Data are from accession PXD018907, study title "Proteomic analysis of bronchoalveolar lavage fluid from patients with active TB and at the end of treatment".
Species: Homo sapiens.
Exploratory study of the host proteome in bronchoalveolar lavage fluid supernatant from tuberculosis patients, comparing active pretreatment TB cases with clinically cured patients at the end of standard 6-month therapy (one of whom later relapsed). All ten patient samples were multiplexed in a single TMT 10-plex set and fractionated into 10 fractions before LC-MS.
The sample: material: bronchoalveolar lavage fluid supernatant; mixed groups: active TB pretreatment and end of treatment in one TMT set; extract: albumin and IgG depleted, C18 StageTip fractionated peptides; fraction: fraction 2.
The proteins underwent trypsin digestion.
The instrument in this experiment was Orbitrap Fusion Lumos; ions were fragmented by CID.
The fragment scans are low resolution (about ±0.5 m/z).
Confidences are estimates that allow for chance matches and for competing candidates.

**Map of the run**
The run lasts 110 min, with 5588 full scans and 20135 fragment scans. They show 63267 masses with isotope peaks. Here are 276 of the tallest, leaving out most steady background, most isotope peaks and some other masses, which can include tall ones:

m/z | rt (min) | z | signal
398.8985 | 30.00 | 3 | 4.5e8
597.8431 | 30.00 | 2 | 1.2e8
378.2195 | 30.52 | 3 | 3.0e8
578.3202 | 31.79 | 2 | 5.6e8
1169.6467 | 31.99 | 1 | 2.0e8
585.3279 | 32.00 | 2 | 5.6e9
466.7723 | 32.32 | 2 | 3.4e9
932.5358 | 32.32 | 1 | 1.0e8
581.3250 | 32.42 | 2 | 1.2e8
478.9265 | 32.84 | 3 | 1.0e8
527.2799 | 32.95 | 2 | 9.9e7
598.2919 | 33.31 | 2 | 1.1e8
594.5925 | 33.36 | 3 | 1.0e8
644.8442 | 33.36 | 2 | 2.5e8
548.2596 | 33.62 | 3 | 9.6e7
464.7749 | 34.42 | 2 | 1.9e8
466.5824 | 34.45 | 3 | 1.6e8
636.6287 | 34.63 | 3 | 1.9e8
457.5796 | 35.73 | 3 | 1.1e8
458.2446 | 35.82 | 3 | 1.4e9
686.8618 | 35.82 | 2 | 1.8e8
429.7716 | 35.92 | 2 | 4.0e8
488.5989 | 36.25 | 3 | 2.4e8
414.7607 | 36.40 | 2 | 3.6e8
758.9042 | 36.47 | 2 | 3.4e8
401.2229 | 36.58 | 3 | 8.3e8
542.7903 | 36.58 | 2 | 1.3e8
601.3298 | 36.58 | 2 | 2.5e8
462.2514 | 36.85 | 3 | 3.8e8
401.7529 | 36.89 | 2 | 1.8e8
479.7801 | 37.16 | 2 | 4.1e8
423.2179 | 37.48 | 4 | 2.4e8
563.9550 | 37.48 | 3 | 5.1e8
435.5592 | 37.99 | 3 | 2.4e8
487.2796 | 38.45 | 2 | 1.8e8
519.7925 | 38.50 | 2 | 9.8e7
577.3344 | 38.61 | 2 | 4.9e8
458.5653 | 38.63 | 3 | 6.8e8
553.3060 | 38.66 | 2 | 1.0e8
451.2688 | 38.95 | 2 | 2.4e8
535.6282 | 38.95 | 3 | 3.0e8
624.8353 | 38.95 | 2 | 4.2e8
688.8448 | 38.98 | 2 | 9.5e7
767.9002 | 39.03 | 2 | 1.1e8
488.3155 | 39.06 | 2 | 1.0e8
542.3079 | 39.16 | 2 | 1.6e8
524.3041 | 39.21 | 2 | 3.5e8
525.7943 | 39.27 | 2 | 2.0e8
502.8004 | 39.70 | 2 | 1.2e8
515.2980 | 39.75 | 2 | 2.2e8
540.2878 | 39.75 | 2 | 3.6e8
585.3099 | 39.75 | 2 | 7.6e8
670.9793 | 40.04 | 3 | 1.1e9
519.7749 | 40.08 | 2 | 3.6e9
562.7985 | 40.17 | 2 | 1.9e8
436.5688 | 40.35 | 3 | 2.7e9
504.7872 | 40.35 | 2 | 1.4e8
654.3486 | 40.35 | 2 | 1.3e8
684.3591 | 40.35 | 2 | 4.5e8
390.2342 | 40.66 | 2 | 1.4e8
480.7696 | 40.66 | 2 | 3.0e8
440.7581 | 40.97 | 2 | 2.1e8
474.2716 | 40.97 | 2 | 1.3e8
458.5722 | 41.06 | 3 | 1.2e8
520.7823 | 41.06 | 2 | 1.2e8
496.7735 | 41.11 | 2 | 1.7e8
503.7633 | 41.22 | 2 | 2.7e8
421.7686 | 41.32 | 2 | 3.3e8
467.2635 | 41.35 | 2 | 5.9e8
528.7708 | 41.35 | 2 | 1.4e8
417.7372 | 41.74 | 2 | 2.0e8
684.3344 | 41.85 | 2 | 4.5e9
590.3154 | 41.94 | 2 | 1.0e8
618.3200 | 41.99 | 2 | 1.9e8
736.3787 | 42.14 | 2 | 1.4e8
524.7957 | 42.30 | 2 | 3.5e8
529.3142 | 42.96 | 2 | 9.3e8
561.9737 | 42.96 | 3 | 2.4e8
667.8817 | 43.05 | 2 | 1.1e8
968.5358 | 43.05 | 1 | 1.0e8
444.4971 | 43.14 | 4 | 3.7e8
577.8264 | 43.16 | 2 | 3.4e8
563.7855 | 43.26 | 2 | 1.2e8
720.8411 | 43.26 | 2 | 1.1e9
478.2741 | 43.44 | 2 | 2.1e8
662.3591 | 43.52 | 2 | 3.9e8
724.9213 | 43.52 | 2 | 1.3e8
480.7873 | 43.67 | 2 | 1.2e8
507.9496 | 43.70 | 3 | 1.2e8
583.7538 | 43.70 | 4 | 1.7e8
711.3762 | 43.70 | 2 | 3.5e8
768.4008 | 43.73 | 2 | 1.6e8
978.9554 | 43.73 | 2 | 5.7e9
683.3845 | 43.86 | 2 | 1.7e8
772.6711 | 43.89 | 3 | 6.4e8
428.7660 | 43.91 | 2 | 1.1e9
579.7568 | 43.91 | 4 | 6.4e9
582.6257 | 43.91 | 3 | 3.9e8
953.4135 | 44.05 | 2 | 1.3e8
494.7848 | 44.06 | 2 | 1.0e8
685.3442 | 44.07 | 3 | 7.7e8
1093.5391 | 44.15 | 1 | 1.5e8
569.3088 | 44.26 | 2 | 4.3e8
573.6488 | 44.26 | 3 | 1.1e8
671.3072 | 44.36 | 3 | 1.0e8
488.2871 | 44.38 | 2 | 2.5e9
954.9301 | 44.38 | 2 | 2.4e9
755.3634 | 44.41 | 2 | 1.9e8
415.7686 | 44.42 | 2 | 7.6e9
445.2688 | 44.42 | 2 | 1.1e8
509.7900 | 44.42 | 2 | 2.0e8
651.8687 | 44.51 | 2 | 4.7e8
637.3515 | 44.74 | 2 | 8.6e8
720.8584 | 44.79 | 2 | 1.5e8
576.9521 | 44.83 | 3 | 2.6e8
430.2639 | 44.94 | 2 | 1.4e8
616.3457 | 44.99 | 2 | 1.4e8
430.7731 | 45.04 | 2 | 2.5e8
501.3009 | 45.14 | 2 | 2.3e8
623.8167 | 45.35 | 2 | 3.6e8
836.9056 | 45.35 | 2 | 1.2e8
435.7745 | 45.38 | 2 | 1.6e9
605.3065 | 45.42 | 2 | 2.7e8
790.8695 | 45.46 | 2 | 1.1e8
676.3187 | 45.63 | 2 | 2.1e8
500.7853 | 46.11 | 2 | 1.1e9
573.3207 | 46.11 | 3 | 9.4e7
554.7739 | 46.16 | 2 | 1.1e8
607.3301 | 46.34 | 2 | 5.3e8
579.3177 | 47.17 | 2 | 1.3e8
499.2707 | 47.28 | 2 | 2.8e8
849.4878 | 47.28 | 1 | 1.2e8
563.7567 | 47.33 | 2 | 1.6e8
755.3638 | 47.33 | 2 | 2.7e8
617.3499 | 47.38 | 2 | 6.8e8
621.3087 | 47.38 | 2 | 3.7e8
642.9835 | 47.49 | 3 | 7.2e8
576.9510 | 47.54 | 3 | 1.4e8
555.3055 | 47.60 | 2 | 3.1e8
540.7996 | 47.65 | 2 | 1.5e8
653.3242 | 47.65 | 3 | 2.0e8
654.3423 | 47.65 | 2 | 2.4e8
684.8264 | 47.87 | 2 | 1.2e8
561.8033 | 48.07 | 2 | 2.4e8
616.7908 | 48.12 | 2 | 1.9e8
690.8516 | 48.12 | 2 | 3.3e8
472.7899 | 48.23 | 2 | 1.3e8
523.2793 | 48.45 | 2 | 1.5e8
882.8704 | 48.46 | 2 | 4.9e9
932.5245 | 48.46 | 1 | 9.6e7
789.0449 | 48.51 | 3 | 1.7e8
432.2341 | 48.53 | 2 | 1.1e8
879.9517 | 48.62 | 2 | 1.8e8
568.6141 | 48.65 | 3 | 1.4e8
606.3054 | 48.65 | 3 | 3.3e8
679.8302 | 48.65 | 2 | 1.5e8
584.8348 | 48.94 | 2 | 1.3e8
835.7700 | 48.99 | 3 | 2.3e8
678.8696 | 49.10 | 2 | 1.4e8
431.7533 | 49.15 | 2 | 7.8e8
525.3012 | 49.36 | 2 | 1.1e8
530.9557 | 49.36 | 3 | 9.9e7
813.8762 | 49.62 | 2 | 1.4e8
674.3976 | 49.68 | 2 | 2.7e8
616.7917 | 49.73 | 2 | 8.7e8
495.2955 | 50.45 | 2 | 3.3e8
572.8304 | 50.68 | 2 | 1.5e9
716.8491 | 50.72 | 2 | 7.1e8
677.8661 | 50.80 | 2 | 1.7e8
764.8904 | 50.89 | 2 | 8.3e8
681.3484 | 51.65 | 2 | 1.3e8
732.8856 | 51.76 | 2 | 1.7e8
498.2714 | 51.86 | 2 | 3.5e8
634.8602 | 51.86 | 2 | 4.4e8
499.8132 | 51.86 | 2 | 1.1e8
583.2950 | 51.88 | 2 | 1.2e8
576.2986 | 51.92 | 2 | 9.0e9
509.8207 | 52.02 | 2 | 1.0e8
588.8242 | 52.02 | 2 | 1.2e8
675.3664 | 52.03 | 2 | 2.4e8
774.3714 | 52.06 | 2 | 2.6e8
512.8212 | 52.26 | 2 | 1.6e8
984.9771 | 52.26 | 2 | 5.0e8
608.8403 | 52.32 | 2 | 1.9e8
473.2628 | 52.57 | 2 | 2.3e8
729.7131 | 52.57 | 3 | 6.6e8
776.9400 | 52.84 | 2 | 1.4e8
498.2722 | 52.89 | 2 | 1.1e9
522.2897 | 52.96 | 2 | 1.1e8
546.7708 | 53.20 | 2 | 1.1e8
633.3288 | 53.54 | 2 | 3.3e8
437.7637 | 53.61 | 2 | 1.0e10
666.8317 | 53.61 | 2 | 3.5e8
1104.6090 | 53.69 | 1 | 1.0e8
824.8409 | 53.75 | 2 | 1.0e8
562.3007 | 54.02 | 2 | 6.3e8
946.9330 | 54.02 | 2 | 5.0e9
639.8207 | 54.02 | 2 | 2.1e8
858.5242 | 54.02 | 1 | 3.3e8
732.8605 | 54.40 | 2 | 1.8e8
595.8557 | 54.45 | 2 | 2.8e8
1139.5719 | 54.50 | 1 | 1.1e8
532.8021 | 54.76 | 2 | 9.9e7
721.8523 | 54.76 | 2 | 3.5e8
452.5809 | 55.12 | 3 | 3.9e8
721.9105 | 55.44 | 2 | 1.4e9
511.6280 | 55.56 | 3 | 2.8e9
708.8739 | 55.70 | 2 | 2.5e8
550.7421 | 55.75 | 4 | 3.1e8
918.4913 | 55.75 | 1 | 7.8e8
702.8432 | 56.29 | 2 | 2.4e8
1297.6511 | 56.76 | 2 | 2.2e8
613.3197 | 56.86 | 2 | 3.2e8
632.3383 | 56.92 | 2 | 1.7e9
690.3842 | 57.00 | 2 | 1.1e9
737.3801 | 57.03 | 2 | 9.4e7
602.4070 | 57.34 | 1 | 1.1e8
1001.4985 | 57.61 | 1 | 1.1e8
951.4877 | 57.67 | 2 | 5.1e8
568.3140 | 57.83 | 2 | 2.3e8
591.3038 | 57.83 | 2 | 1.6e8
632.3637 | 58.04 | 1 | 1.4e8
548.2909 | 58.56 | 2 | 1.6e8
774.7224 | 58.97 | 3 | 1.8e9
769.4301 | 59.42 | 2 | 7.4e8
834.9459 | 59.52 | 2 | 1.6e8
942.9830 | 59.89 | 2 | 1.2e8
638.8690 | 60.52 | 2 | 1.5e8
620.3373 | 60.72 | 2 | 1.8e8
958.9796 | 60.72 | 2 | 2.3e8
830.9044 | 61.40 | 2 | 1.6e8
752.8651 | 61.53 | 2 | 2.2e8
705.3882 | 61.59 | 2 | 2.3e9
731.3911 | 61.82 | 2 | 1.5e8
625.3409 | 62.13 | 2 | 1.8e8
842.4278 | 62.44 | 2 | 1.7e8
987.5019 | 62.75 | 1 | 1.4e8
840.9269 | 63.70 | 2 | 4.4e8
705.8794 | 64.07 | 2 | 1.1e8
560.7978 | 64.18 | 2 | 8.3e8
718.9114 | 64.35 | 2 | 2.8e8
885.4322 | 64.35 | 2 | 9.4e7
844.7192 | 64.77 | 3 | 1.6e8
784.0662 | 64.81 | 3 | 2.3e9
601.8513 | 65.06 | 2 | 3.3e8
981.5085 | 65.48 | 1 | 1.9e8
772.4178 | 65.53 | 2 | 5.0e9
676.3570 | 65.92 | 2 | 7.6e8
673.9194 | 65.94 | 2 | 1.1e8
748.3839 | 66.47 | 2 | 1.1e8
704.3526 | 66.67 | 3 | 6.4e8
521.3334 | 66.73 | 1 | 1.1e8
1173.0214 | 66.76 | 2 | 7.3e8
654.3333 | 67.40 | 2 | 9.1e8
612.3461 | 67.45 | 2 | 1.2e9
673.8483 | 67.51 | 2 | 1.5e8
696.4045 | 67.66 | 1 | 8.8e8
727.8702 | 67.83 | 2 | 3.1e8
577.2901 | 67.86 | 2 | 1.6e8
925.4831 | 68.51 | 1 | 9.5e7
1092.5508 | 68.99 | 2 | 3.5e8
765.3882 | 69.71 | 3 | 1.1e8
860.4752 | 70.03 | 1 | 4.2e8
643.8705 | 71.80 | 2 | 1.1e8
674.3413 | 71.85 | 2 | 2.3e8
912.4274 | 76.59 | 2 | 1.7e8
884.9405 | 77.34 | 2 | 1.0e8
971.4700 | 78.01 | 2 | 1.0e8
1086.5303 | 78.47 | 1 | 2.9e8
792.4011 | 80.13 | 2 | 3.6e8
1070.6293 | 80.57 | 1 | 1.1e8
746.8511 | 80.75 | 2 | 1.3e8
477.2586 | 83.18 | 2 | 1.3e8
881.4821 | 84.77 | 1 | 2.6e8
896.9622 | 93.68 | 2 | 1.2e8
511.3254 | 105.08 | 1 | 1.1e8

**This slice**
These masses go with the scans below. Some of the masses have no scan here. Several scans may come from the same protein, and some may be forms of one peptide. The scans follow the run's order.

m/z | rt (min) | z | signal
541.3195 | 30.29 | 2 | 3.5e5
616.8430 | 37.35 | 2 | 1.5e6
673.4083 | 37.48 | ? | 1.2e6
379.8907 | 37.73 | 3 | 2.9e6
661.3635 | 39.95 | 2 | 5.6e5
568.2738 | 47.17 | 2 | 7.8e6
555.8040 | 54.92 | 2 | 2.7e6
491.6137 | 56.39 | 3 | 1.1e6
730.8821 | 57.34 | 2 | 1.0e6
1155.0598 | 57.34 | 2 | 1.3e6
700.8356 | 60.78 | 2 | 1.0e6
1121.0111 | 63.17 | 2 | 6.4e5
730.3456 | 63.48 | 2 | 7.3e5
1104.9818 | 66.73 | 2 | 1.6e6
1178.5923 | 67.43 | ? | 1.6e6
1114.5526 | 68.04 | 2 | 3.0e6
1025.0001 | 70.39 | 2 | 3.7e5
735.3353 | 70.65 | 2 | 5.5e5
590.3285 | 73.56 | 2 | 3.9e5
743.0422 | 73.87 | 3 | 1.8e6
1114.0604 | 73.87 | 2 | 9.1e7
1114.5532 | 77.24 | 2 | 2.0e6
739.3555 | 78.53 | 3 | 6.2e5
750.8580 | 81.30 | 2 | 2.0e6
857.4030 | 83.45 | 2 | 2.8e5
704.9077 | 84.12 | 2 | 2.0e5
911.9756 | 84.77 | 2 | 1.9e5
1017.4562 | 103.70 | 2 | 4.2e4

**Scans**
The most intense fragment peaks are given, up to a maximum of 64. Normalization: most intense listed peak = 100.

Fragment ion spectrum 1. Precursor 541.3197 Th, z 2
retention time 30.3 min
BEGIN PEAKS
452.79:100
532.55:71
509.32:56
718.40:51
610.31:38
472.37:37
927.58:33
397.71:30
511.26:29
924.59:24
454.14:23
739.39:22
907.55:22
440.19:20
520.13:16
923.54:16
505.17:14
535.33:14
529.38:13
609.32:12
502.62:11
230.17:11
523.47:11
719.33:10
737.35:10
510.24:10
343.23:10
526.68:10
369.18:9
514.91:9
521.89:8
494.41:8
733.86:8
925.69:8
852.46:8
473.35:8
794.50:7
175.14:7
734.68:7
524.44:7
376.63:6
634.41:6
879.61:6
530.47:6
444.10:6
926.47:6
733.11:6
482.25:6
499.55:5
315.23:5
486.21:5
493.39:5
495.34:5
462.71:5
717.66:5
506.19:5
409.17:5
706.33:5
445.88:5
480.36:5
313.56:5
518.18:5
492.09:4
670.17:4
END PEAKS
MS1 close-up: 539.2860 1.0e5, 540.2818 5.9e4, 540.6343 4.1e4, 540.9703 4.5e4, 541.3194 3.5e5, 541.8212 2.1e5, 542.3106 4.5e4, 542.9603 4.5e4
Likeliest peptide: (+229.16)-LEHQGIR
Match confidence: 99%
Source protein: Vacuolar protein sorting-associated protein 26A (VPS26A, O75436)
Peak labels: {"y1": 175.14, "a1": 315.23, "b1": 343.23, "b4 2+": 369.18, "b5 2+": 397.71, "b2": 472.37, "prec-H2O 2+": 532.55, "b3": 609.32, "y5": 610.31, "b4": 737.35, "y6": 739.39, "b5": 794.50, "b6": 907.55}

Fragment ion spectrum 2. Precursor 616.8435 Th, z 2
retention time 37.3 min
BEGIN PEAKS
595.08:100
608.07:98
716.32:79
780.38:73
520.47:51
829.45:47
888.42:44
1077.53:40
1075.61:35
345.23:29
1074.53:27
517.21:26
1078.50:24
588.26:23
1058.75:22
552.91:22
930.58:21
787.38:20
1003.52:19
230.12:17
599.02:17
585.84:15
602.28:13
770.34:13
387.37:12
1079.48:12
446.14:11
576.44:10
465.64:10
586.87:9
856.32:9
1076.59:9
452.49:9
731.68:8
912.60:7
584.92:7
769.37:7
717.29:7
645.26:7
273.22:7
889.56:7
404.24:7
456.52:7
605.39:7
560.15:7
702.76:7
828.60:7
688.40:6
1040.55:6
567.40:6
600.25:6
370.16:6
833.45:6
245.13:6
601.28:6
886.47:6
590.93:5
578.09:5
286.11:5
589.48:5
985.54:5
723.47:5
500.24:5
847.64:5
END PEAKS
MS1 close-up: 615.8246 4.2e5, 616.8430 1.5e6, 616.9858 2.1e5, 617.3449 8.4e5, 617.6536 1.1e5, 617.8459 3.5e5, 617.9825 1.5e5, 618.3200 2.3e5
Likeliest peptide: (+229.16)-DTAAQITQR
Match confidence: 99%
Source protein: HLA class I histocompatibility antigen, B alpha chain (HLA-B, P01889) (or a close relative)
Peak labels: {"y2-NH3": 286.11, "b1": 345.23, "y3": 404.24, "b2": 446.14, "b3 or y4": 517.21, "b4": 588.26, "prec-H2O 2+": 608.07, "y5": 645.26, "a5": 688.40, "y6": 716.32, "y6 M+1": 717.29, "y7-H2O": 769.37, "y7-NH3": 770.34, "y7": 787.38, "b6": 829.45, "y8": 888.42, "y8 M+1": 889.56, "b7": 930.58, "b8-H2O": 1040.55}

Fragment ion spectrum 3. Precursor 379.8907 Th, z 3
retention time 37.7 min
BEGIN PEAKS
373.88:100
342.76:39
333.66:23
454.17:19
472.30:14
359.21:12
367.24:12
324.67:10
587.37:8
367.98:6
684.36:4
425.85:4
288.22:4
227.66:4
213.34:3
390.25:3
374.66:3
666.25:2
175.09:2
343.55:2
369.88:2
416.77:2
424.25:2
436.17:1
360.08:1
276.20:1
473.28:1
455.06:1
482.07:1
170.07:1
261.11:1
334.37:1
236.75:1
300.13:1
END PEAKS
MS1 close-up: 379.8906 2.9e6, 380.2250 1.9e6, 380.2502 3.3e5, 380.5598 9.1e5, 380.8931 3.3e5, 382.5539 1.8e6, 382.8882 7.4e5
Likeliest peptide: (+229.16)-HSPDLAIR
Match confidence: 99%
Source protein: Plasma protease C1 inhibitor (SERPING1, P05155)
Peak labels: {"y1": 175.09, "y2": 288.22, "b4-H2O 2+": 324.67, "b4 2+ or y6-H2O 2+": 333.66, "y6 2+": 342.76, "y3": 359.21, "y3 M+1": 360.08, "b1": 367.24, "prec-H2O 3+": 373.88, "b5 2+": 390.25, "b6 2+": 425.85, "b2": 454.17, "b2 M+1": 455.06, "y4": 472.30, "y4 M+1": 473.28, "y5": 587.37, "b4": 666.25, "y6": 684.36}

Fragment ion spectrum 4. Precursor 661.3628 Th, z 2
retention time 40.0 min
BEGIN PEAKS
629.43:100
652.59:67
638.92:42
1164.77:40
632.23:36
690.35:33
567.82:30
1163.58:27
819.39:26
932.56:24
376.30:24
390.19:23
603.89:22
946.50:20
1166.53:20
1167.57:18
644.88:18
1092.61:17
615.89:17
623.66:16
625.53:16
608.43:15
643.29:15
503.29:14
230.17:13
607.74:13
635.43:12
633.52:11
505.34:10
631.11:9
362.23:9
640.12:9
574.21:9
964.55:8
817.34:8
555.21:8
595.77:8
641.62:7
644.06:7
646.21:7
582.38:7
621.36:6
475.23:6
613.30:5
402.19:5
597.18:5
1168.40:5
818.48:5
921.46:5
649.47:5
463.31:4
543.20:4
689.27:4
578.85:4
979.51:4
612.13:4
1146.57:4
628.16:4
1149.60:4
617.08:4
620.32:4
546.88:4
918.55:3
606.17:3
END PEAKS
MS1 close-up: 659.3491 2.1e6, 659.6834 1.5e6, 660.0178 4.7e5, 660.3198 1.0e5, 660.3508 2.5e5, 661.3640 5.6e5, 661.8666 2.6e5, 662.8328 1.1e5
Likeliest peptide: (+229.16)-C(+57.02)IEGQEK(+229.16)
Match confidence: 99%
Source protein: Coagulation factor XIII B chain (F13B, P05160)
Peak labels: {"a1": 362.23, "y1": 376.30, "b1": 390.19, "a2": 475.23, "b2": 503.29, "y2": 505.34, "b3": 632.23, "y3": 633.52, "prec-H2O 2+": 652.59, "b4": 689.27, "y4": 690.35, "b5": 817.34, "b5 M+1": 818.48, "y5": 819.39, "y6": 932.56, "b6": 946.50}

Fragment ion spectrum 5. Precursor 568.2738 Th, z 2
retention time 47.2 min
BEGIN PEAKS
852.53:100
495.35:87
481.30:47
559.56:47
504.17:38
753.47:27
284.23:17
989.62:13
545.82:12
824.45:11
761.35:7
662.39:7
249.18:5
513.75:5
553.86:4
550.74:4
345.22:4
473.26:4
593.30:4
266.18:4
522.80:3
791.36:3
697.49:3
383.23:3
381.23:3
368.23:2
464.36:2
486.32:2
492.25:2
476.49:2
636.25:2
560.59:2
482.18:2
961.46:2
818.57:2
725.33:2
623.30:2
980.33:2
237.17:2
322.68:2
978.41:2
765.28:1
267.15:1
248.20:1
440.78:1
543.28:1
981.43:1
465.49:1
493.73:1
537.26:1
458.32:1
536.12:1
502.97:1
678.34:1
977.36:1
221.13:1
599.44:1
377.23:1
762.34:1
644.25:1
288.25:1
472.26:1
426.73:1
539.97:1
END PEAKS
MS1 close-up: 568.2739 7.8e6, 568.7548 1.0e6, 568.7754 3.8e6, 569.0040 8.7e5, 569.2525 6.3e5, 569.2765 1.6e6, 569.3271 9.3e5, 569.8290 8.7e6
Likeliest peptide: (+229.16)-DFTC(+57.02)VHQ
Match confidence: 99%
Source protein: Plasma protease C1 inhibitor (SERPING1, P05155)
Peak labels: {"y2-H2O": 266.18, "y2": 284.23, "b1": 345.22, "y3": 383.23, "a2": 464.36, "b2": 492.25, "b6 2+": 495.35, "prec-H2O 2+": 559.56, "b3": 593.30, "b4": 753.47, "y6": 791.36, "a5": 824.45, "b5": 852.53, "a6": 961.46, "b6": 989.62}

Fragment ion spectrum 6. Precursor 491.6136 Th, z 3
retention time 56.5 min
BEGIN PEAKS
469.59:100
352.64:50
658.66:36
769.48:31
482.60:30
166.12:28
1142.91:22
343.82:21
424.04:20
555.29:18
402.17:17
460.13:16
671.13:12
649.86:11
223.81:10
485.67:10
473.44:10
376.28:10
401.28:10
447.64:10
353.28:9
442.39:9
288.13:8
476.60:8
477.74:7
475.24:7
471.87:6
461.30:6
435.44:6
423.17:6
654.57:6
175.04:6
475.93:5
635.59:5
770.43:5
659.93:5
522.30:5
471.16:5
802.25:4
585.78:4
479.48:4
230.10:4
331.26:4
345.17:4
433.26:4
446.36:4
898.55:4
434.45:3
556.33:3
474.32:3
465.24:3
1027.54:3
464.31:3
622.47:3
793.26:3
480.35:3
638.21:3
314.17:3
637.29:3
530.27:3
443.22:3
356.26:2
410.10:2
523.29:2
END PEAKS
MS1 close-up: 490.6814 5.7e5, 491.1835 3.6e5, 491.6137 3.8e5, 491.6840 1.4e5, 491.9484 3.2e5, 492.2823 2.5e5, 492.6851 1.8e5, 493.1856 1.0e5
Likeliest peptide: (+229.16)-LVLVDEEDRR
Match confidence: 99%
Source protein: Vacuolar protein sorting-associated protein 26A (VPS26A, O75436)
Peak labels: {"y2 2+": 166.12, "y1": 175.04, "y3 2+": 223.81, "y2-NH3": 314.17, "y2": 331.26, "y5-H2O 2+": 343.82, "y5 2+": 352.64, "b5-H2O 2+": 376.28, "y6-H2O 2+": 401.28, "y6 2+": 410.10, "b2": 442.39, "b2 M+1": 443.22, "y3": 446.36, "y7 2+": 460.13, "prec-H2O 3+": 485.67, "b3": 555.29, "b3 M+1": 556.33, "b9 2+": 649.86, "b4": 654.57, "b5": 769.48, "b5 M+1": 770.43, "b6": 898.55, "b7": 1027.54}

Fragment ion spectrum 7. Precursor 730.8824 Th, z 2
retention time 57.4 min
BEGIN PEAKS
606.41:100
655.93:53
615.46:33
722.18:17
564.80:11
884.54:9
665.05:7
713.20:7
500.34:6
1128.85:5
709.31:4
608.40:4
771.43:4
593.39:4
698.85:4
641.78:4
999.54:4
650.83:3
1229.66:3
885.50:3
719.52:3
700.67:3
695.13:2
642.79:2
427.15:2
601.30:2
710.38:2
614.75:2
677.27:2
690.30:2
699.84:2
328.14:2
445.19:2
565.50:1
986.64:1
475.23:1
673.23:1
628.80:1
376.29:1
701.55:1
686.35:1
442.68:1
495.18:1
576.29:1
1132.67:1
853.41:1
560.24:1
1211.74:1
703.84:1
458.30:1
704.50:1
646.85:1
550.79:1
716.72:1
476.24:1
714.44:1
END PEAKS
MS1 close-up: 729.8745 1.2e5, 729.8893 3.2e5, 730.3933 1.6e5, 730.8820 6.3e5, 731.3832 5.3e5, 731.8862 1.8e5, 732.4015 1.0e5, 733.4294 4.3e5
Likeliest peptide: (+229.16)-HQLYIDETVN
Match confidence: 99%
Source protein: Fibrinogen beta chain (FGB, P02675)
Peak labels: {"b6 2+": 500.34, "b7 2+": 564.80, "b8-H2O 2+": 606.41, "b3": 608.40, "b8 2+": 615.46, "b9-H2O 2+": 655.93, "b9 2+": 665.05, "prec-H2O 2+": 722.18, "b4": 771.43, "b5": 884.54, "b5 M+1": 885.50, "b6": 999.54, "b8": 1229.66}

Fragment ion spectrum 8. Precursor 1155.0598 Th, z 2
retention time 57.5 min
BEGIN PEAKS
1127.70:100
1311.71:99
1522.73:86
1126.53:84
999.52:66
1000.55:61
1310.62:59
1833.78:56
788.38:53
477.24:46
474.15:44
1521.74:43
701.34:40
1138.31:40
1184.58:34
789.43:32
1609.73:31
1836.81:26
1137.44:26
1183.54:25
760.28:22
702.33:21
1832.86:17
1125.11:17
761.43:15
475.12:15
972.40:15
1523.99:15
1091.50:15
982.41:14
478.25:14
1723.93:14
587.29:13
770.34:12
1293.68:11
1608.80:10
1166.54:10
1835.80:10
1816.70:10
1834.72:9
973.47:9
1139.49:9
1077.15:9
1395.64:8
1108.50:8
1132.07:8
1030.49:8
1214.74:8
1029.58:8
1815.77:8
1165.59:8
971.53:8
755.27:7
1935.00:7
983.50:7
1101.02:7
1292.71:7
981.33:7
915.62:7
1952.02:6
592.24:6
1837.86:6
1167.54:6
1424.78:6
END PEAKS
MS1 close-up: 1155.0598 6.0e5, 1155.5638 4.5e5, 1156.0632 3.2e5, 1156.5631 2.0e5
Likeliest peptide: (+229.16)-EDLNSPNPSPGGC(+57.02)YDTK(+229.16)
Match confidence: 99%
Source protein: Phospholipase B-like 1 (PLBD1, Q6P4A8)
Peak labels: {"b2": 474.15, "b2 M+1": 475.12, "y2": 477.24, "y2 M+1": 478.25, "b3": 587.29, "y3": 592.24, "b4": 701.34, "b4 M+1": 702.33, "y4": 755.27, "b5-H2O": 770.34, "b5": 788.38, "b5 M+1": 789.43, "y5": 915.62, "a7": 971.53, "y6": 972.40, "y6 M+1": 973.47, "b7-H2O": 981.33, "b7-NH3": 982.41, "b7-NH3 M+1": 983.50, "b7": 999.52, "y7": 1029.58, "y8-H2O": 1108.50, "y8": 1126.53, "b9-H2O": 1165.59, "b9-NH3": 1166.54, "b9-NH3 M+1": 1167.54, "b9": 1183.54, "y10-H2O": 1292.71, "y10-NH3": 1293.68, "y10": 1310.62, "y11": 1424.78, "y12": 1521.74, "y13": 1608.80, "b15-NH3": 1815.77, "b15-NH3 M+1": 1816.70, "b15": 1832.86}

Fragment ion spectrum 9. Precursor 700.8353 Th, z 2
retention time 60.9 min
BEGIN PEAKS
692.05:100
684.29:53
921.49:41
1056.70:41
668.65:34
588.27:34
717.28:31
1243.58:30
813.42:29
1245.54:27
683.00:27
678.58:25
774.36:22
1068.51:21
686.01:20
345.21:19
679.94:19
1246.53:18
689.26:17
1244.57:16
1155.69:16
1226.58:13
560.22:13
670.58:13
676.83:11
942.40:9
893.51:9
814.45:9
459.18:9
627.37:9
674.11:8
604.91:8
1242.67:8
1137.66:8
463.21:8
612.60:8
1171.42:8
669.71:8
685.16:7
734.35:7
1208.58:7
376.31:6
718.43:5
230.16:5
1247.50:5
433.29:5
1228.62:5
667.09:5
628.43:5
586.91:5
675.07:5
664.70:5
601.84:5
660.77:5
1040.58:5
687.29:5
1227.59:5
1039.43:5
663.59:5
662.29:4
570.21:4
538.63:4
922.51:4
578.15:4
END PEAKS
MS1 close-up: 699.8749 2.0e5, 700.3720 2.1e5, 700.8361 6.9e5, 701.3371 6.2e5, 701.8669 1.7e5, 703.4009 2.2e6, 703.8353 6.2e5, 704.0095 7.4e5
Likeliest peptide: (+229.16)-DNEEGFFSAR
Match confidence: 99%
Source protein: Fibrinogen beta chain (FGB, P02675)
Peak labels: {"b1": 345.21, "b2": 459.18, "y4-NH3": 463.21, "a3": 560.22, "b3-H2O": 570.21, "b3": 588.27, "y5": 627.37, "y6": 684.29, "y6 M+1": 685.16, "a4": 689.26, "prec-H2O 2+": 692.05, "b4": 717.28, "b4 M+1": 718.43, "b5": 774.36, "y7": 813.42, "y7 M+1": 814.45, "b6": 921.49, "b6 M+1": 922.51, "y8": 942.40, "y9-NH3": 1039.43, "a7": 1040.58, "y9": 1056.70, "b7": 1068.51, "b8-H2O": 1137.66, "b9-H2O": 1208.58, "b9": 1226.58, "b9 M+1": 1227.59}

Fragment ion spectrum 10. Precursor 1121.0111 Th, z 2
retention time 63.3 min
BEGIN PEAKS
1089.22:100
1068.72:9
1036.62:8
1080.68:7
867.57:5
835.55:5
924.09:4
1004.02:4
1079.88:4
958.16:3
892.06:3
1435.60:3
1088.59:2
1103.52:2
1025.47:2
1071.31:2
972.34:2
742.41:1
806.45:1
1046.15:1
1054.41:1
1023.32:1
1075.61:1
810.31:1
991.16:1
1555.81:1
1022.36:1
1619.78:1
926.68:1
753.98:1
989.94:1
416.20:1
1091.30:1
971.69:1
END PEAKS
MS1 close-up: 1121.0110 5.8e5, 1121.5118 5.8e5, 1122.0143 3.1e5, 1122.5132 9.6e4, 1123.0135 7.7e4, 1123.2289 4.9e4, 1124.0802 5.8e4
Likeliest peptide: (+229.16)-GEM(+15.99)SRPGEVC(+57.02)SALNLC(+57.02)ES
Match confidence: 70%
Alternative assignments: (+229.16)-GEMSRP(+15.99)GEVC(+57.02)SALNLC(+57.02)ES (25%)
The peaks do not settle the modification site.
Source protein: Prosaposin (PSAP, P07602)
Peak labels (first sequence): {"b14 2+": 867.57, "b15 2+": 924.09, "b16 2+": 1004.02, "y9-NH3": 1036.62, "b17 2+": 1068.72, "b8": 1089.22, "b13": 1619.78}

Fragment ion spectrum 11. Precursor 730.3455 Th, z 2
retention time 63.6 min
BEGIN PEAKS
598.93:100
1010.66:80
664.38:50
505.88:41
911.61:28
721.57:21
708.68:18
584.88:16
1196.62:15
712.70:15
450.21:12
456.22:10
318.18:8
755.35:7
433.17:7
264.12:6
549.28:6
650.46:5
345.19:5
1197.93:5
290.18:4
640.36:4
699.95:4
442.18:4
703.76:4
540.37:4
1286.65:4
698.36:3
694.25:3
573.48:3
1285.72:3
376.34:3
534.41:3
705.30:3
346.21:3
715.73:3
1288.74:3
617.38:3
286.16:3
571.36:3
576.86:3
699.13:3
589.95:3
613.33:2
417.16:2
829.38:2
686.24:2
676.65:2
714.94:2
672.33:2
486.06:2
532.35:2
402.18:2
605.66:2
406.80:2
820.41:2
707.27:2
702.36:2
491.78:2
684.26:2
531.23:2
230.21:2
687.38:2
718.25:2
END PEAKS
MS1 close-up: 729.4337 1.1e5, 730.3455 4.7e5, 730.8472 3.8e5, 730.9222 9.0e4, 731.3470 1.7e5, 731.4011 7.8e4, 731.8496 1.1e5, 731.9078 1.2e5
Likeliest peptide: (+229.16)-HGTDDGVVWMN
Match confidence: 99%
Source protein: Fibrinogen beta chain (FGB, P02675)
Peak labels: {"y2": 264.12, "y3-NH3": 433.17, "y3": 450.21, "b7 2+": 456.22, "b8 2+": 505.88, "y4-H2O": 531.23, "y4": 549.28, "b9 2+": 598.93, "b4": 640.36, "b10 2+": 664.38, "y6": 705.30, "prec-H2O 2+": 721.57, "b5": 755.35, "b7": 911.61, "b8": 1010.66, "b9": 1196.62}

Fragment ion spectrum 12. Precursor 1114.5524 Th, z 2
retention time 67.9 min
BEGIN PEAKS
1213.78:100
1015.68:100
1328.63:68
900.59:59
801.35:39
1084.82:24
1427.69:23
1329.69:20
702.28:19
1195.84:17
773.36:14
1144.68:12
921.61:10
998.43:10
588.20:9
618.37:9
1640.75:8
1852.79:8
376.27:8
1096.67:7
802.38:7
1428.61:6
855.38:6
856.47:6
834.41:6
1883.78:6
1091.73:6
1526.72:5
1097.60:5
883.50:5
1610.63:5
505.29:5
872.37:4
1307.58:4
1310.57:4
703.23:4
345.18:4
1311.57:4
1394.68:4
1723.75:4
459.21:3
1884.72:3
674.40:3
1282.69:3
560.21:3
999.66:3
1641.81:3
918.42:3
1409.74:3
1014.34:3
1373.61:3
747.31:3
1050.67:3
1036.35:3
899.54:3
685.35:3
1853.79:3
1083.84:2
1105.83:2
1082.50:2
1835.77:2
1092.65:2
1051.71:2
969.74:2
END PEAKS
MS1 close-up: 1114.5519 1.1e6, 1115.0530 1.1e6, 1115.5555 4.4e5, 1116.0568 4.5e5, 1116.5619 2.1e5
Likeliest peptide: (+229.16)-DNENVVN(+0.98)EYSSELEK(+229.16)
Match confidence: 99%
Source protein: Fibrinogen beta chain (FGB, P02675)
Peak labels: {"b1": 345.18, "y1": 376.27, "b2": 459.21, "y2": 505.29, "a3": 560.21, "b3": 588.20, "y3": 618.37, "a4": 674.40, "b4-NH3": 685.35, "b4": 702.28, "b4 M+1": 703.23, "y4": 747.31, "a5": 773.36, "b5": 801.35, "b5 M+1": 802.38, "y5": 834.41, "a6": 872.37, "b6-NH3": 883.50, "b6": 900.59, "y6": 921.61, "b7-NH3": 998.43, "b7": 1015.68, "y7": 1084.82, "b8": 1144.68, "y8": 1213.78, "b9": 1307.58, "y9-H2O": 1310.57, "y9": 1328.63, "y9 M+1": 1329.69, "b10": 1394.68, "y10-H2O": 1409.74, "y10": 1427.69, "y10 M+1": 1428.61, "y11": 1526.72, "b12": 1610.63, "y12": 1640.75, "y12 M+1": 1641.81, "b13": 1723.75, "b14-NH3": 1835.77, "b14": 1852.79, "b14 M+1": 1853.79, "y14": 1883.78, "y14 M+1": 1884.72}

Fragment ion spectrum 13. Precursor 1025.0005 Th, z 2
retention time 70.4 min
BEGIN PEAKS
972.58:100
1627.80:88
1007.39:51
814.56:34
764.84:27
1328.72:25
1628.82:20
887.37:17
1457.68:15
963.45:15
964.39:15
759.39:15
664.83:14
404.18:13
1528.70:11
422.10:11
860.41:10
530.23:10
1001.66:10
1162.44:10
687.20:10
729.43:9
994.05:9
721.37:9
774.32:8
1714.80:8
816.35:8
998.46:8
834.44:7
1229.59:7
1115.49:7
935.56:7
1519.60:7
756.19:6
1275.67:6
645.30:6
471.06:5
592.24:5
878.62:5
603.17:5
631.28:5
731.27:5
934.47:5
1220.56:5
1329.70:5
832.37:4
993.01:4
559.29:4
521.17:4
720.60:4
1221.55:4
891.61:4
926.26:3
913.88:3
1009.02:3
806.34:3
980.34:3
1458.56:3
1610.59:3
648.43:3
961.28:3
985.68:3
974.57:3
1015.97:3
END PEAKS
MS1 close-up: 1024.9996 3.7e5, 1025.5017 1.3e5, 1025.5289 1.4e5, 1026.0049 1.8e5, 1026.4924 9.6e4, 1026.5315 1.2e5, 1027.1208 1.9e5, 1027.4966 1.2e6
Likeliest peptide: (+229.16)-NSVDELNNNVEAVSQTS
Match confidence: 99%
Source protein: Fibrinogen beta chain (FGB, P02675)
Peak labels: {"y4-H2O": 404.18, "y4": 422.10, "y5": 521.17, "b3": 530.23, "y6": 592.24, "b4": 645.30, "y7": 721.37, "b5-H2O": 756.19, "b5": 774.32, "b6": 887.37, "y9": 934.47, "b7": 1001.66, "prec-H2O 2+": 1015.97, "b8": 1115.49, "y11": 1162.44, "b9": 1229.59, "y12": 1275.67, "b10": 1328.72, "b10 M+1": 1329.70, "b11": 1457.68, "b11 M+1": 1458.56, "y14": 1519.60, "b12": 1528.70, "b13": 1627.80, "b13 M+1": 1628.82, "b14": 1714.80}

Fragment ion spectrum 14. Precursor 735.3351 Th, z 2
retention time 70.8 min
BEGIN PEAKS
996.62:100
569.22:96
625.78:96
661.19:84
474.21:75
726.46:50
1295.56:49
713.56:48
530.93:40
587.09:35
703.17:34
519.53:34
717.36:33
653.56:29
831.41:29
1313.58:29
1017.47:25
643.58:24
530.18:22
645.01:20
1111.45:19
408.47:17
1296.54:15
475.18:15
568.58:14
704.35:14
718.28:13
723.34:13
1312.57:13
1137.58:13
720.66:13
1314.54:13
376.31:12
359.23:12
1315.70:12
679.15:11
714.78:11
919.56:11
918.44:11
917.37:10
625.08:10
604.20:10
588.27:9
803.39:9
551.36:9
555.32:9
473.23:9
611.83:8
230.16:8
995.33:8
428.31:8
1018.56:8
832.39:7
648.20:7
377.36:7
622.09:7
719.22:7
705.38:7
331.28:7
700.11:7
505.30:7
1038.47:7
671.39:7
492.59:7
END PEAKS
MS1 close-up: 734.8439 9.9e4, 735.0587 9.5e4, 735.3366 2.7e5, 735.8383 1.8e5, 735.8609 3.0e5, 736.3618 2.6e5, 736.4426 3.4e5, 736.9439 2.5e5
Likeliest peptide: (+229.16)-EDGGGWWYN(+0.98)R
Match confidence: 98%
Source protein: Fibrinogen beta chain (FGB, P02675)
Peak labels: {"a1": 331.28, "b1": 359.23, "b2": 474.21, "b2 M+1": 475.18, "b4": 588.27, "prec-H2O 2+": 726.46, "a6": 803.39, "b6": 831.41, "b6 M+1": 832.39, "y8": 996.62, "b7": 1017.47, "b7 M+1": 1018.56, "y9": 1111.45, "b9": 1295.56, "b9 M+1": 1296.54}

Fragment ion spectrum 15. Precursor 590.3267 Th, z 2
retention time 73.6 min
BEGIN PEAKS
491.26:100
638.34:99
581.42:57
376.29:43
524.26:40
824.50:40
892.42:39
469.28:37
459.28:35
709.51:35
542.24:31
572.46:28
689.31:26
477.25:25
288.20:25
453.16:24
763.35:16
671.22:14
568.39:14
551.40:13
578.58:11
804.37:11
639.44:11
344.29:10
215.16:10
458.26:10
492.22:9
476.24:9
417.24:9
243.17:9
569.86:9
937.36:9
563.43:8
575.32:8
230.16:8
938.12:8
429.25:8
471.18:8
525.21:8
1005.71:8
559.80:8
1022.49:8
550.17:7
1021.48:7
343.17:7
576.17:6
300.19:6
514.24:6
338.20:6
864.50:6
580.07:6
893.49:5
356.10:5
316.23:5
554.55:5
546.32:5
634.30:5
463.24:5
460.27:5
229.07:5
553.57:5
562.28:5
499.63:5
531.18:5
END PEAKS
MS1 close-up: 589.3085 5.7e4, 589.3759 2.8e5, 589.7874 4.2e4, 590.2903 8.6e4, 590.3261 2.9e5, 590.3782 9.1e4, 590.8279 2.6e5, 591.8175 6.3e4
Likeliest peptide: EILDAFDK(+229.16)
Match confidence: 99%
Source protein: Prosaposin (PSAP, P07602)
Peak labels: {"a2": 215.16, "b2": 243.17, "b3-H2O": 338.20, "b3": 356.10, "y1": 376.29, "b4-H2O": 453.16, "y6 2+": 469.28, "b4": 471.18, "y2": 491.26, "y2 M+1": 492.22, "a5": 514.24, "b5-H2O": 524.26, "b5-H2O M+1": 525.21, "b5": 542.24, "prec-H2O 2+": 581.42, "y3": 638.34, "y3 M+1": 639.44, "b6": 689.31, "y4": 709.51, "b7": 804.37, "y5": 824.50, "y6": 937.36}

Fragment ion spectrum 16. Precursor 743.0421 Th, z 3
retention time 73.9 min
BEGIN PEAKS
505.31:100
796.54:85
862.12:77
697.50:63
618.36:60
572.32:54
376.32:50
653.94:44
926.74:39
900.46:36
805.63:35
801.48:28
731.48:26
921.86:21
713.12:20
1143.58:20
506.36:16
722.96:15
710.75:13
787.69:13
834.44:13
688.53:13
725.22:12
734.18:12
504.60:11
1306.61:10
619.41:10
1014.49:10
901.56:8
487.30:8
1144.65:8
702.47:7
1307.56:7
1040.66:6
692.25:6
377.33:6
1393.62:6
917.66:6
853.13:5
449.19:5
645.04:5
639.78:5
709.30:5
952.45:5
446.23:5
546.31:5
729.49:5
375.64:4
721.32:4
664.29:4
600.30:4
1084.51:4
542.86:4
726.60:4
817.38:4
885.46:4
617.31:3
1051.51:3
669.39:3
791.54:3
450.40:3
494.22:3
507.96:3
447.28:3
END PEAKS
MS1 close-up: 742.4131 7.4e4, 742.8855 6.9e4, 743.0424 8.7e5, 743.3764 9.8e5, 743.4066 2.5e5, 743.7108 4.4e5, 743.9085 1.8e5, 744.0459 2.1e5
Against scan 12, the neutral mass is about 0.99 Da lighter. Shared peaks include that scan's b4, b5, b6, y1, y2, y3, y5 and y7.
Likeliest peptide: (+229.16)-DNENVVNEYSSELEK(+229.16)
Match confidence: 99%
Source protein: Fibrinogen beta chain (FGB, P02675)
Peak labels: {"y1": 376.32, "y1 M+1": 377.33, "y2-H2O": 487.30, "y2": 505.31, "y2 M+1": 506.36, "b7 2+": 507.96, "y7 2+": 542.86, "b8 2+": 572.32, "y3": 618.36, "y3 M+1": 619.41, "b9 2+": 653.94, "y9 2+": 664.29, "b10-H2O 2+": 688.53, "b10 2+": 697.50, "b4": 702.47, "y4-H2O": 729.49, "b12-H2O 2+": 796.54, "b5": 801.48, "b12 2+": 805.63, "y5": 834.44, "b13 2+": 862.12, "b6": 900.46, "b6 M+1": 901.56, "b14 2+": 926.74, "b7": 1014.49, "y7": 1084.51, "b8": 1143.58, "b8 M+1": 1144.65, "b9": 1306.61, "b9 M+1": 1307.56, "b10": 1393.62}

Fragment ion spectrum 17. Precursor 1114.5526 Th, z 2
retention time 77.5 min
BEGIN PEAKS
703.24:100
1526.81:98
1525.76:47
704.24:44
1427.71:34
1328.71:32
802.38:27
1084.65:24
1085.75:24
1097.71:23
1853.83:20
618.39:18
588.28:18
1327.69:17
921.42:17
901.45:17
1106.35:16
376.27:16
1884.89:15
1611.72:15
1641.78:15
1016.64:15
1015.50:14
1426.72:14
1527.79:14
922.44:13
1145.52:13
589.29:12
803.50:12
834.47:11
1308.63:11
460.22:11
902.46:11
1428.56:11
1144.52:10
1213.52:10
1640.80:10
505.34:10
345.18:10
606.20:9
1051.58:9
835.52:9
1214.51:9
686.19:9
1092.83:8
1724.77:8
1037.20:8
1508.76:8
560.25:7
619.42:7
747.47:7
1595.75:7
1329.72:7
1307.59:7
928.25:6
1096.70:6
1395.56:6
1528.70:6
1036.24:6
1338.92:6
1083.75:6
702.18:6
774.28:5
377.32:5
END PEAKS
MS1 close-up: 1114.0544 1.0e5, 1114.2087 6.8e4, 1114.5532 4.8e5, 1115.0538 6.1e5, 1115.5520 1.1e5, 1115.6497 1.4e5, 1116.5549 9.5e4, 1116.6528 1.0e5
The same precursor as scan 12, but 10 min later. A modification may sit on another residue here, which would move the fragments between the two sites. Recurring here: that scan's y2, y3, y4, y5, y6, y7, y8 and y12.
Likeliest peptide: (+229.16)-DNEN(+0.98)VVNEYSSELEK(+229.16)
Match confidence: 55%
Alternative assignments: (+229.16)-DN(+0.98)ENVVNEYSSELEK(+229.16) (40%)
The peaks do not settle the modification site.
Source protein: Fibrinogen beta chain (FGB, P02675)
Peak labels (first sequence): {"b1": 345.18, "y1": 376.27, "y1 M+1": 377.32, "y2": 505.34, "a3": 560.25, "b3": 588.28, "y3": 618.39, "y3 M+1": 619.42, "b4-NH3": 686.19, "b4": 703.24, "b4 M+1": 704.24, "y4": 747.47, "a5": 774.28, "b5": 802.38, "b5 M+1": 803.50, "y5": 834.47, "b6": 901.45, "b6 M+1": 902.46, "y6": 921.42, "b7": 1015.50, "y7": 1084.65, "b8": 1144.52, "y8": 1213.52, "y8 M+1": 1214.51, "b9": 1307.59, "y9": 1327.69, "y10": 1426.72, "y11-NH3": 1508.76, "y11": 1525.76, "y12": 1640.80}

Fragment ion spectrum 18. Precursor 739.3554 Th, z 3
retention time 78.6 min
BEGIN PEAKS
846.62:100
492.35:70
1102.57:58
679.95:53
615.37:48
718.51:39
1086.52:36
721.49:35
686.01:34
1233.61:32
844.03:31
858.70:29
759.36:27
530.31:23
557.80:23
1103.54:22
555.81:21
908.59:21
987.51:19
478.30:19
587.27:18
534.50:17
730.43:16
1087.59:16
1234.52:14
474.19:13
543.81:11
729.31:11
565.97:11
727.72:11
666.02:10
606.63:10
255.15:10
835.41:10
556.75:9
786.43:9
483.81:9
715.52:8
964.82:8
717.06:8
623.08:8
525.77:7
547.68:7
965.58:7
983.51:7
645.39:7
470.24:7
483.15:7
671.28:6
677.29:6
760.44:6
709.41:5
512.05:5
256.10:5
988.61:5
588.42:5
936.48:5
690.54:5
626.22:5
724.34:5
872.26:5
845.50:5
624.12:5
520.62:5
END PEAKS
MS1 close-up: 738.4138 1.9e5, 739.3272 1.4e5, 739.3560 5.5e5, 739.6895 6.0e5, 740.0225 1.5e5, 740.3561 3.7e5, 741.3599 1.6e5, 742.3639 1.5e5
Likeliest peptide: (+229.16)-DELMQHMDEVNDELIR
Match confidence: 99%
Source protein: Epidermal growth factor receptor kinase substrate 8-like protein 2 (EPS8L2, Q9H6S3)
Peak labels: {"b2": 474.19, "b6 2+": 492.35, "y4": 530.31, "b7 2+": 557.80, "b3": 587.27, "b3 M+1": 588.42, "b8 2+": 615.37, "y5": 645.39, "b9 2+": 679.95, "y11 2+": 686.01, "b4": 718.51, "b10 2+": 729.31, "y6": 759.36, "y6 M+1": 760.44, "b11 2+": 786.43, "b12 2+": 844.03, "b5": 846.62, "y7": 858.70, "y14 2+": 872.26, "b13 2+": 908.59, "y15 2+": 936.48, "b14 2+": 964.82, "b6": 983.51, "y8": 987.51, "y8 M+1": 988.61, "y9": 1102.57, "y9 M+1": 1103.54, "y10": 1233.61, "y10 M+1": 1234.52}

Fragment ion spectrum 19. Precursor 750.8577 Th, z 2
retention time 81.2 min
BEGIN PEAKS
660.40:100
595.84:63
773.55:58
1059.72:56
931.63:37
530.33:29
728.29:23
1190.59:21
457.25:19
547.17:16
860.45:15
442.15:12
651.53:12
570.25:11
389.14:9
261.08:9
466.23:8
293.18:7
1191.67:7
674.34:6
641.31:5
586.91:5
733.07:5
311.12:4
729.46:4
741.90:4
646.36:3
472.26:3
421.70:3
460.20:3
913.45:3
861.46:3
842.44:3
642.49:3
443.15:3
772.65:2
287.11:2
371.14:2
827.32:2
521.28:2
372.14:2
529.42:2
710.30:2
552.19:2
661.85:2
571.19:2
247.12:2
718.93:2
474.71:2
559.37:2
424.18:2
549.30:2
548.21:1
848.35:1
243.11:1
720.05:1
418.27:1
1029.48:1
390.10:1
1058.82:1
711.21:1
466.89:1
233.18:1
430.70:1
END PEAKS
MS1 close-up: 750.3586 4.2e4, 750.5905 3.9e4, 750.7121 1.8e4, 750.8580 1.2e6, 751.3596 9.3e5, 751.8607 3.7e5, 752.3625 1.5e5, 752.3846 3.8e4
Likeliest peptide: (+229.16)-LESDVSAQMEY
Match confidence: 99%
Source protein: Fibrinogen beta chain (FGB, P02675)
Peak labels: {"y2-H2O": 293.18, "y2": 311.12, "y3": 442.15, "y3 M+1": 443.15, "b2": 472.26, "y4-H2O": 552.19, "b3": 559.37, "y4": 570.25, "y4 M+1": 571.19, "y5": 641.31, "y5 M+1": 642.49, "a4": 646.36, "b4": 674.34, "y6-H2O": 710.30, "y6": 728.29, "y6 M+1": 729.46, "prec-H2O 2+": 741.90, "b5": 773.55, "y7": 827.32, "b6-H2O": 842.44, "b6": 860.45, "b6 M+1": 861.46, "b7-H2O": 913.45, "b7": 931.63, "b8": 1059.72, "b9": 1190.59, "b9 M+1": 1191.67}

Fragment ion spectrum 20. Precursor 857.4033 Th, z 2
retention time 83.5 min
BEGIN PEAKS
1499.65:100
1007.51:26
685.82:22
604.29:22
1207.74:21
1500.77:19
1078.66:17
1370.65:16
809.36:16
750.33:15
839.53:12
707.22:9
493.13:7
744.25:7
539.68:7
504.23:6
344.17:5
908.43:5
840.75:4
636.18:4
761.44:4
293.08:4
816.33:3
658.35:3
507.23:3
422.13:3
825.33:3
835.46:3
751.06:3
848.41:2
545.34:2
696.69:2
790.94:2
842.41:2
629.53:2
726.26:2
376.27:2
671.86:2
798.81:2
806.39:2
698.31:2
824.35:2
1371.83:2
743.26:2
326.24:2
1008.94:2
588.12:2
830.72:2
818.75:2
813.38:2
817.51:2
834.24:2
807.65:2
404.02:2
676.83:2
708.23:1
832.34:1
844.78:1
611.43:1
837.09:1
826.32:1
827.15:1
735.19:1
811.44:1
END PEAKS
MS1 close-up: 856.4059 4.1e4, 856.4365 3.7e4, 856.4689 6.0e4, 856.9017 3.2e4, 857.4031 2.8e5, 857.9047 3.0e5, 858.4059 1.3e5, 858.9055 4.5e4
Likeliest peptide: (+229.16)-QC(+57.02)DQFVAEYEPV
Match confidence: 99%
Source protein: Prosaposin (PSAP, P07602)
Peak labels: {"y3": 344.17, "y4": 507.23, "y5": 636.18, "y6": 707.22, "y6 M+1": 708.23, "b4-NH3": 744.25, "b4": 761.44, "prec-H2O 2+": 848.41, "b5": 908.43, "b6": 1007.51, "b7": 1078.66, "b8": 1207.74, "b9": 1370.65, "b9 M+1": 1371.83, "b10": 1499.65, "b10 M+1": 1500.77}

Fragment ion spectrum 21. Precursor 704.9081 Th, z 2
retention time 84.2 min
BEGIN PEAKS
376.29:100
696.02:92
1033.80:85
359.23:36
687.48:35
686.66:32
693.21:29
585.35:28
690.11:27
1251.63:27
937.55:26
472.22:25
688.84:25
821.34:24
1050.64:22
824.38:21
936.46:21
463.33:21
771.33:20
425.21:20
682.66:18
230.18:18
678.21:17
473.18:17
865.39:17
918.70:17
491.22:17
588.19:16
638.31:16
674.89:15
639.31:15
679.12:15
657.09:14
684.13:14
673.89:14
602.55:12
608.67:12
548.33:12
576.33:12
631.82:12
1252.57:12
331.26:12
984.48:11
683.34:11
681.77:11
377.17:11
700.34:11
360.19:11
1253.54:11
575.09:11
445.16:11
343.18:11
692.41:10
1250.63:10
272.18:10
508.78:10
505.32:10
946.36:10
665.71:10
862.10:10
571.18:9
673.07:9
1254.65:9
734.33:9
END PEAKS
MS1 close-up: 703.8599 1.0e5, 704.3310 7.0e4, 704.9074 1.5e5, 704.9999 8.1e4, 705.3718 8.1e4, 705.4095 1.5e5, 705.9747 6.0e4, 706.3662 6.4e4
Relative to scan 15, the neutral mass is about 229.16 Da heavier. Shared peaks include scan 15's y1, y2, y3, y5 and y6. Shifted by that mass: scan 15's b2 to 472.22, b3 to 585.35, b4 to 700.34, b5 to 771.33.
Likeliest peptide: (+229.16)-EILDAFDK(+229.16)
Match confidence: 99%
Source protein: Prosaposin (PSAP, P07602)
Peak labels: {"a1": 331.26, "b1": 359.23, "b1 M+1": 360.19, "y1": 376.29, "y1 M+1": 377.17, "b2": 472.22, "y2": 491.22, "b3": 585.35, "y3": 638.31, "y4-NH3": 692.41, "prec-H2O 2+": 696.02, "b4": 700.34, "b5": 771.33, "y5": 824.38, "y6": 937.55, "y7": 1050.64}

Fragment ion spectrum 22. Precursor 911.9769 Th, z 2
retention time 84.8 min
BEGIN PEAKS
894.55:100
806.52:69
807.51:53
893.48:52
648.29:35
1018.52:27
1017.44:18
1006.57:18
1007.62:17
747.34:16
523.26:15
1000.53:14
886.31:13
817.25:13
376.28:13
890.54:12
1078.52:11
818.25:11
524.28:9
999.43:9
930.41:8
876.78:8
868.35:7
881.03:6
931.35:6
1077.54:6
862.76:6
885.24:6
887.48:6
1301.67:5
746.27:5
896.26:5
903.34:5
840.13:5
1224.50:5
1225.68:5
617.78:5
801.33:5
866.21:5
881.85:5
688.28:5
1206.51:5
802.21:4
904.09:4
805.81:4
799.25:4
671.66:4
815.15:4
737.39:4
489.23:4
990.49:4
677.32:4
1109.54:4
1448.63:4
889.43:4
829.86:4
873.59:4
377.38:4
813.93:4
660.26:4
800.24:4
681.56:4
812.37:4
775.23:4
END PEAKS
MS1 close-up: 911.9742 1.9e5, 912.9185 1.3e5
Likeliest peptide: LEDMEQALSPSVFK(+229.16)
Match confidence: 99%
Source protein: Plasma protease C1 inhibitor (SERPING1, P05155)
Peak labels: {"y1": 376.28, "y1 M+1": 377.38, "b4": 489.23, "y2": 523.26, "b6": 746.27, "b7-H2O": 799.25, "y5": 806.52, "b7": 817.25, "y6": 893.48, "b8": 930.41, "b8 M+1": 931.35, "b9-H2O": 999.43, "b9-NH3": 1000.53, "y7": 1006.57, "b9": 1017.44, "y8": 1077.54}

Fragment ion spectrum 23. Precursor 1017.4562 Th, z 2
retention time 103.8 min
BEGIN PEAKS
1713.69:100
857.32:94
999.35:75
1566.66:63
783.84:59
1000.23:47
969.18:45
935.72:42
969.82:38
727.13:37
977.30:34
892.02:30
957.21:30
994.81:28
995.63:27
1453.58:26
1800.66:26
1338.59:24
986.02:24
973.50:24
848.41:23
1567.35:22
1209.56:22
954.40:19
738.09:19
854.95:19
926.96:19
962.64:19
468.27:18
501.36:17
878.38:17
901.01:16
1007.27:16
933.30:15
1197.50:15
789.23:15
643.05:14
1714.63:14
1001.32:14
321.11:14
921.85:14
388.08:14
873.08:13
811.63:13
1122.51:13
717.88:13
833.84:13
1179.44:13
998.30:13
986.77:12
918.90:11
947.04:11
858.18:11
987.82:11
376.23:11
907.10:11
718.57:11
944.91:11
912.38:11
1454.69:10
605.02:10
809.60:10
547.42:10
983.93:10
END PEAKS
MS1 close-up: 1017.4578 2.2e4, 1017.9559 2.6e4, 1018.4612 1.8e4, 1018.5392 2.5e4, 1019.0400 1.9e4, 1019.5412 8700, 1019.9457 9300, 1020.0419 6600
Likeliest peptide: (+229.16)-GLFSDEEDSEDLFSSQ
Match confidence: 99%
Source protein: WASH complex subunit 2A (WASHC2A, Q641Q2) (or a close relative)
Peak labels: {"y3": 321.11, "y4": 468.27, "b3": 547.42, "b6": 878.38, "y8": 912.38, "b8": 1122.51, "b9": 1209.56, "b10": 1338.59, "b11": 1453.58, "b11 M+1": 1454.69, "b12": 1566.66, "b13": 1713.69, "b13 M+1": 1714.63, "b14": 1800.66}

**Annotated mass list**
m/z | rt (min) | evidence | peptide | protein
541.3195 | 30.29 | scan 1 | (+229.16)-LEHQGIR | VPS26A
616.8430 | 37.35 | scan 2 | (+229.16)-DTAAQITQR | HLA-B (or a close relative)
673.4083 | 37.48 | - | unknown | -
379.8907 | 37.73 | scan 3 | (+229.16)-HSPDLAIR | SERPING1
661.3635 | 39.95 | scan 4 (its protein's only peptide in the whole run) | (+229.16)-C(+57.02)IEGQEK(+229.16) | F13B (rests on one peptide)
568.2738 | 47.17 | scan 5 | (+229.16)-DFTC(+57.02)VHQ | SERPING1
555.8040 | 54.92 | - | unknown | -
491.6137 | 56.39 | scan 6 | (+229.16)-LVLVDEEDRR | VPS26A
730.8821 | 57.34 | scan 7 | (+229.16)-HQLYIDETVN | FGB
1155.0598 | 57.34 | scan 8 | (+229.16)-EDLNSPNPSPGGC(+57.02)YDTK(+229.16) | PLBD1
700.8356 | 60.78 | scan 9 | (+229.16)-DNEEGFFSAR | FGB
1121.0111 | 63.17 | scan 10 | (+229.16)-GEM(+15.99)SRPGEVC(+57.02)SALNLC(+57.02)ES (site uncertain) | PSAP
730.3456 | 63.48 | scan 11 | (+229.16)-HGTDDGVVWMN | FGB
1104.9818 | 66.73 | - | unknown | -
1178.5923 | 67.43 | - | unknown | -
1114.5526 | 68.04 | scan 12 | (+229.16)-DNENVVN(+0.98)EYSSELEK(+229.16) | FGB
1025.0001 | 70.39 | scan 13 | (+229.16)-NSVDELNNNVEAVSQTS | FGB
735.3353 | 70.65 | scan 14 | (+229.16)-EDGGGWWYN(+0.98)R | FGB
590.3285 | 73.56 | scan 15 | EILDAFDK(+229.16) | PSAP
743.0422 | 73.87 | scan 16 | (+229.16)-DNENVVNEYSSELEK(+229.16) | FGB
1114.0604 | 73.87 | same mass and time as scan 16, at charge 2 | (+229.16)-DNENVVNEYSSELEK(+229.16) | FGB
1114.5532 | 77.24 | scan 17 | (+229.16)-DNEN(+0.98)VVNEYSSELEK(+229.16) (site uncertain) | FGB
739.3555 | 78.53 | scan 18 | (+229.16)-DELMQHMDEVNDELIR | EPS8L2
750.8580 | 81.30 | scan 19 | (+229.16)-LESDVSAQMEY | FGB
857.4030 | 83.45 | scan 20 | (+229.16)-QC(+57.02)DQFVAEYEPV | PSAP
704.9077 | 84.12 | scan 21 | (+229.16)-EILDAFDK(+229.16) | PSAP
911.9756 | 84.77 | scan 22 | LEDMEQALSPSVFK(+229.16) | SERPING1
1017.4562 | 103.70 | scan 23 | (+229.16)-GLFSDEEDSEDLFSSQ | WASHC2A (or a close relative)

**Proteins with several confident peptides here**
- Scans 1 and 6: 2 peptides of Vacuolar protein sorting-associated protein 26A (VPS26A, O75436). These scans cover residues 63-69 and 276-285 of its 327 residues.
- Scans 3, 5 and 22: 3 peptides of Plasma protease C1 inhibitor (SERPING1, P05155). These scans cover residues 202-208, 226-233 and 367-380 of its 500 residues.
- Scans 7, 9, 11, 12, 13, 14, 16, 17 and 19: 7 peptides of Fibrinogen beta chain (FGB, P02675). These scans cover residues 35-44, 125-141, 164-188, 212-222, 427-436 and 459-469 of its 491 residues.
- Scans 10, 15, 20 and 21: 3 peptides of Prosaposin (PSAP, P07602). These scans cover residues 123-140, 337-344 and 450-461 of its 524 residues.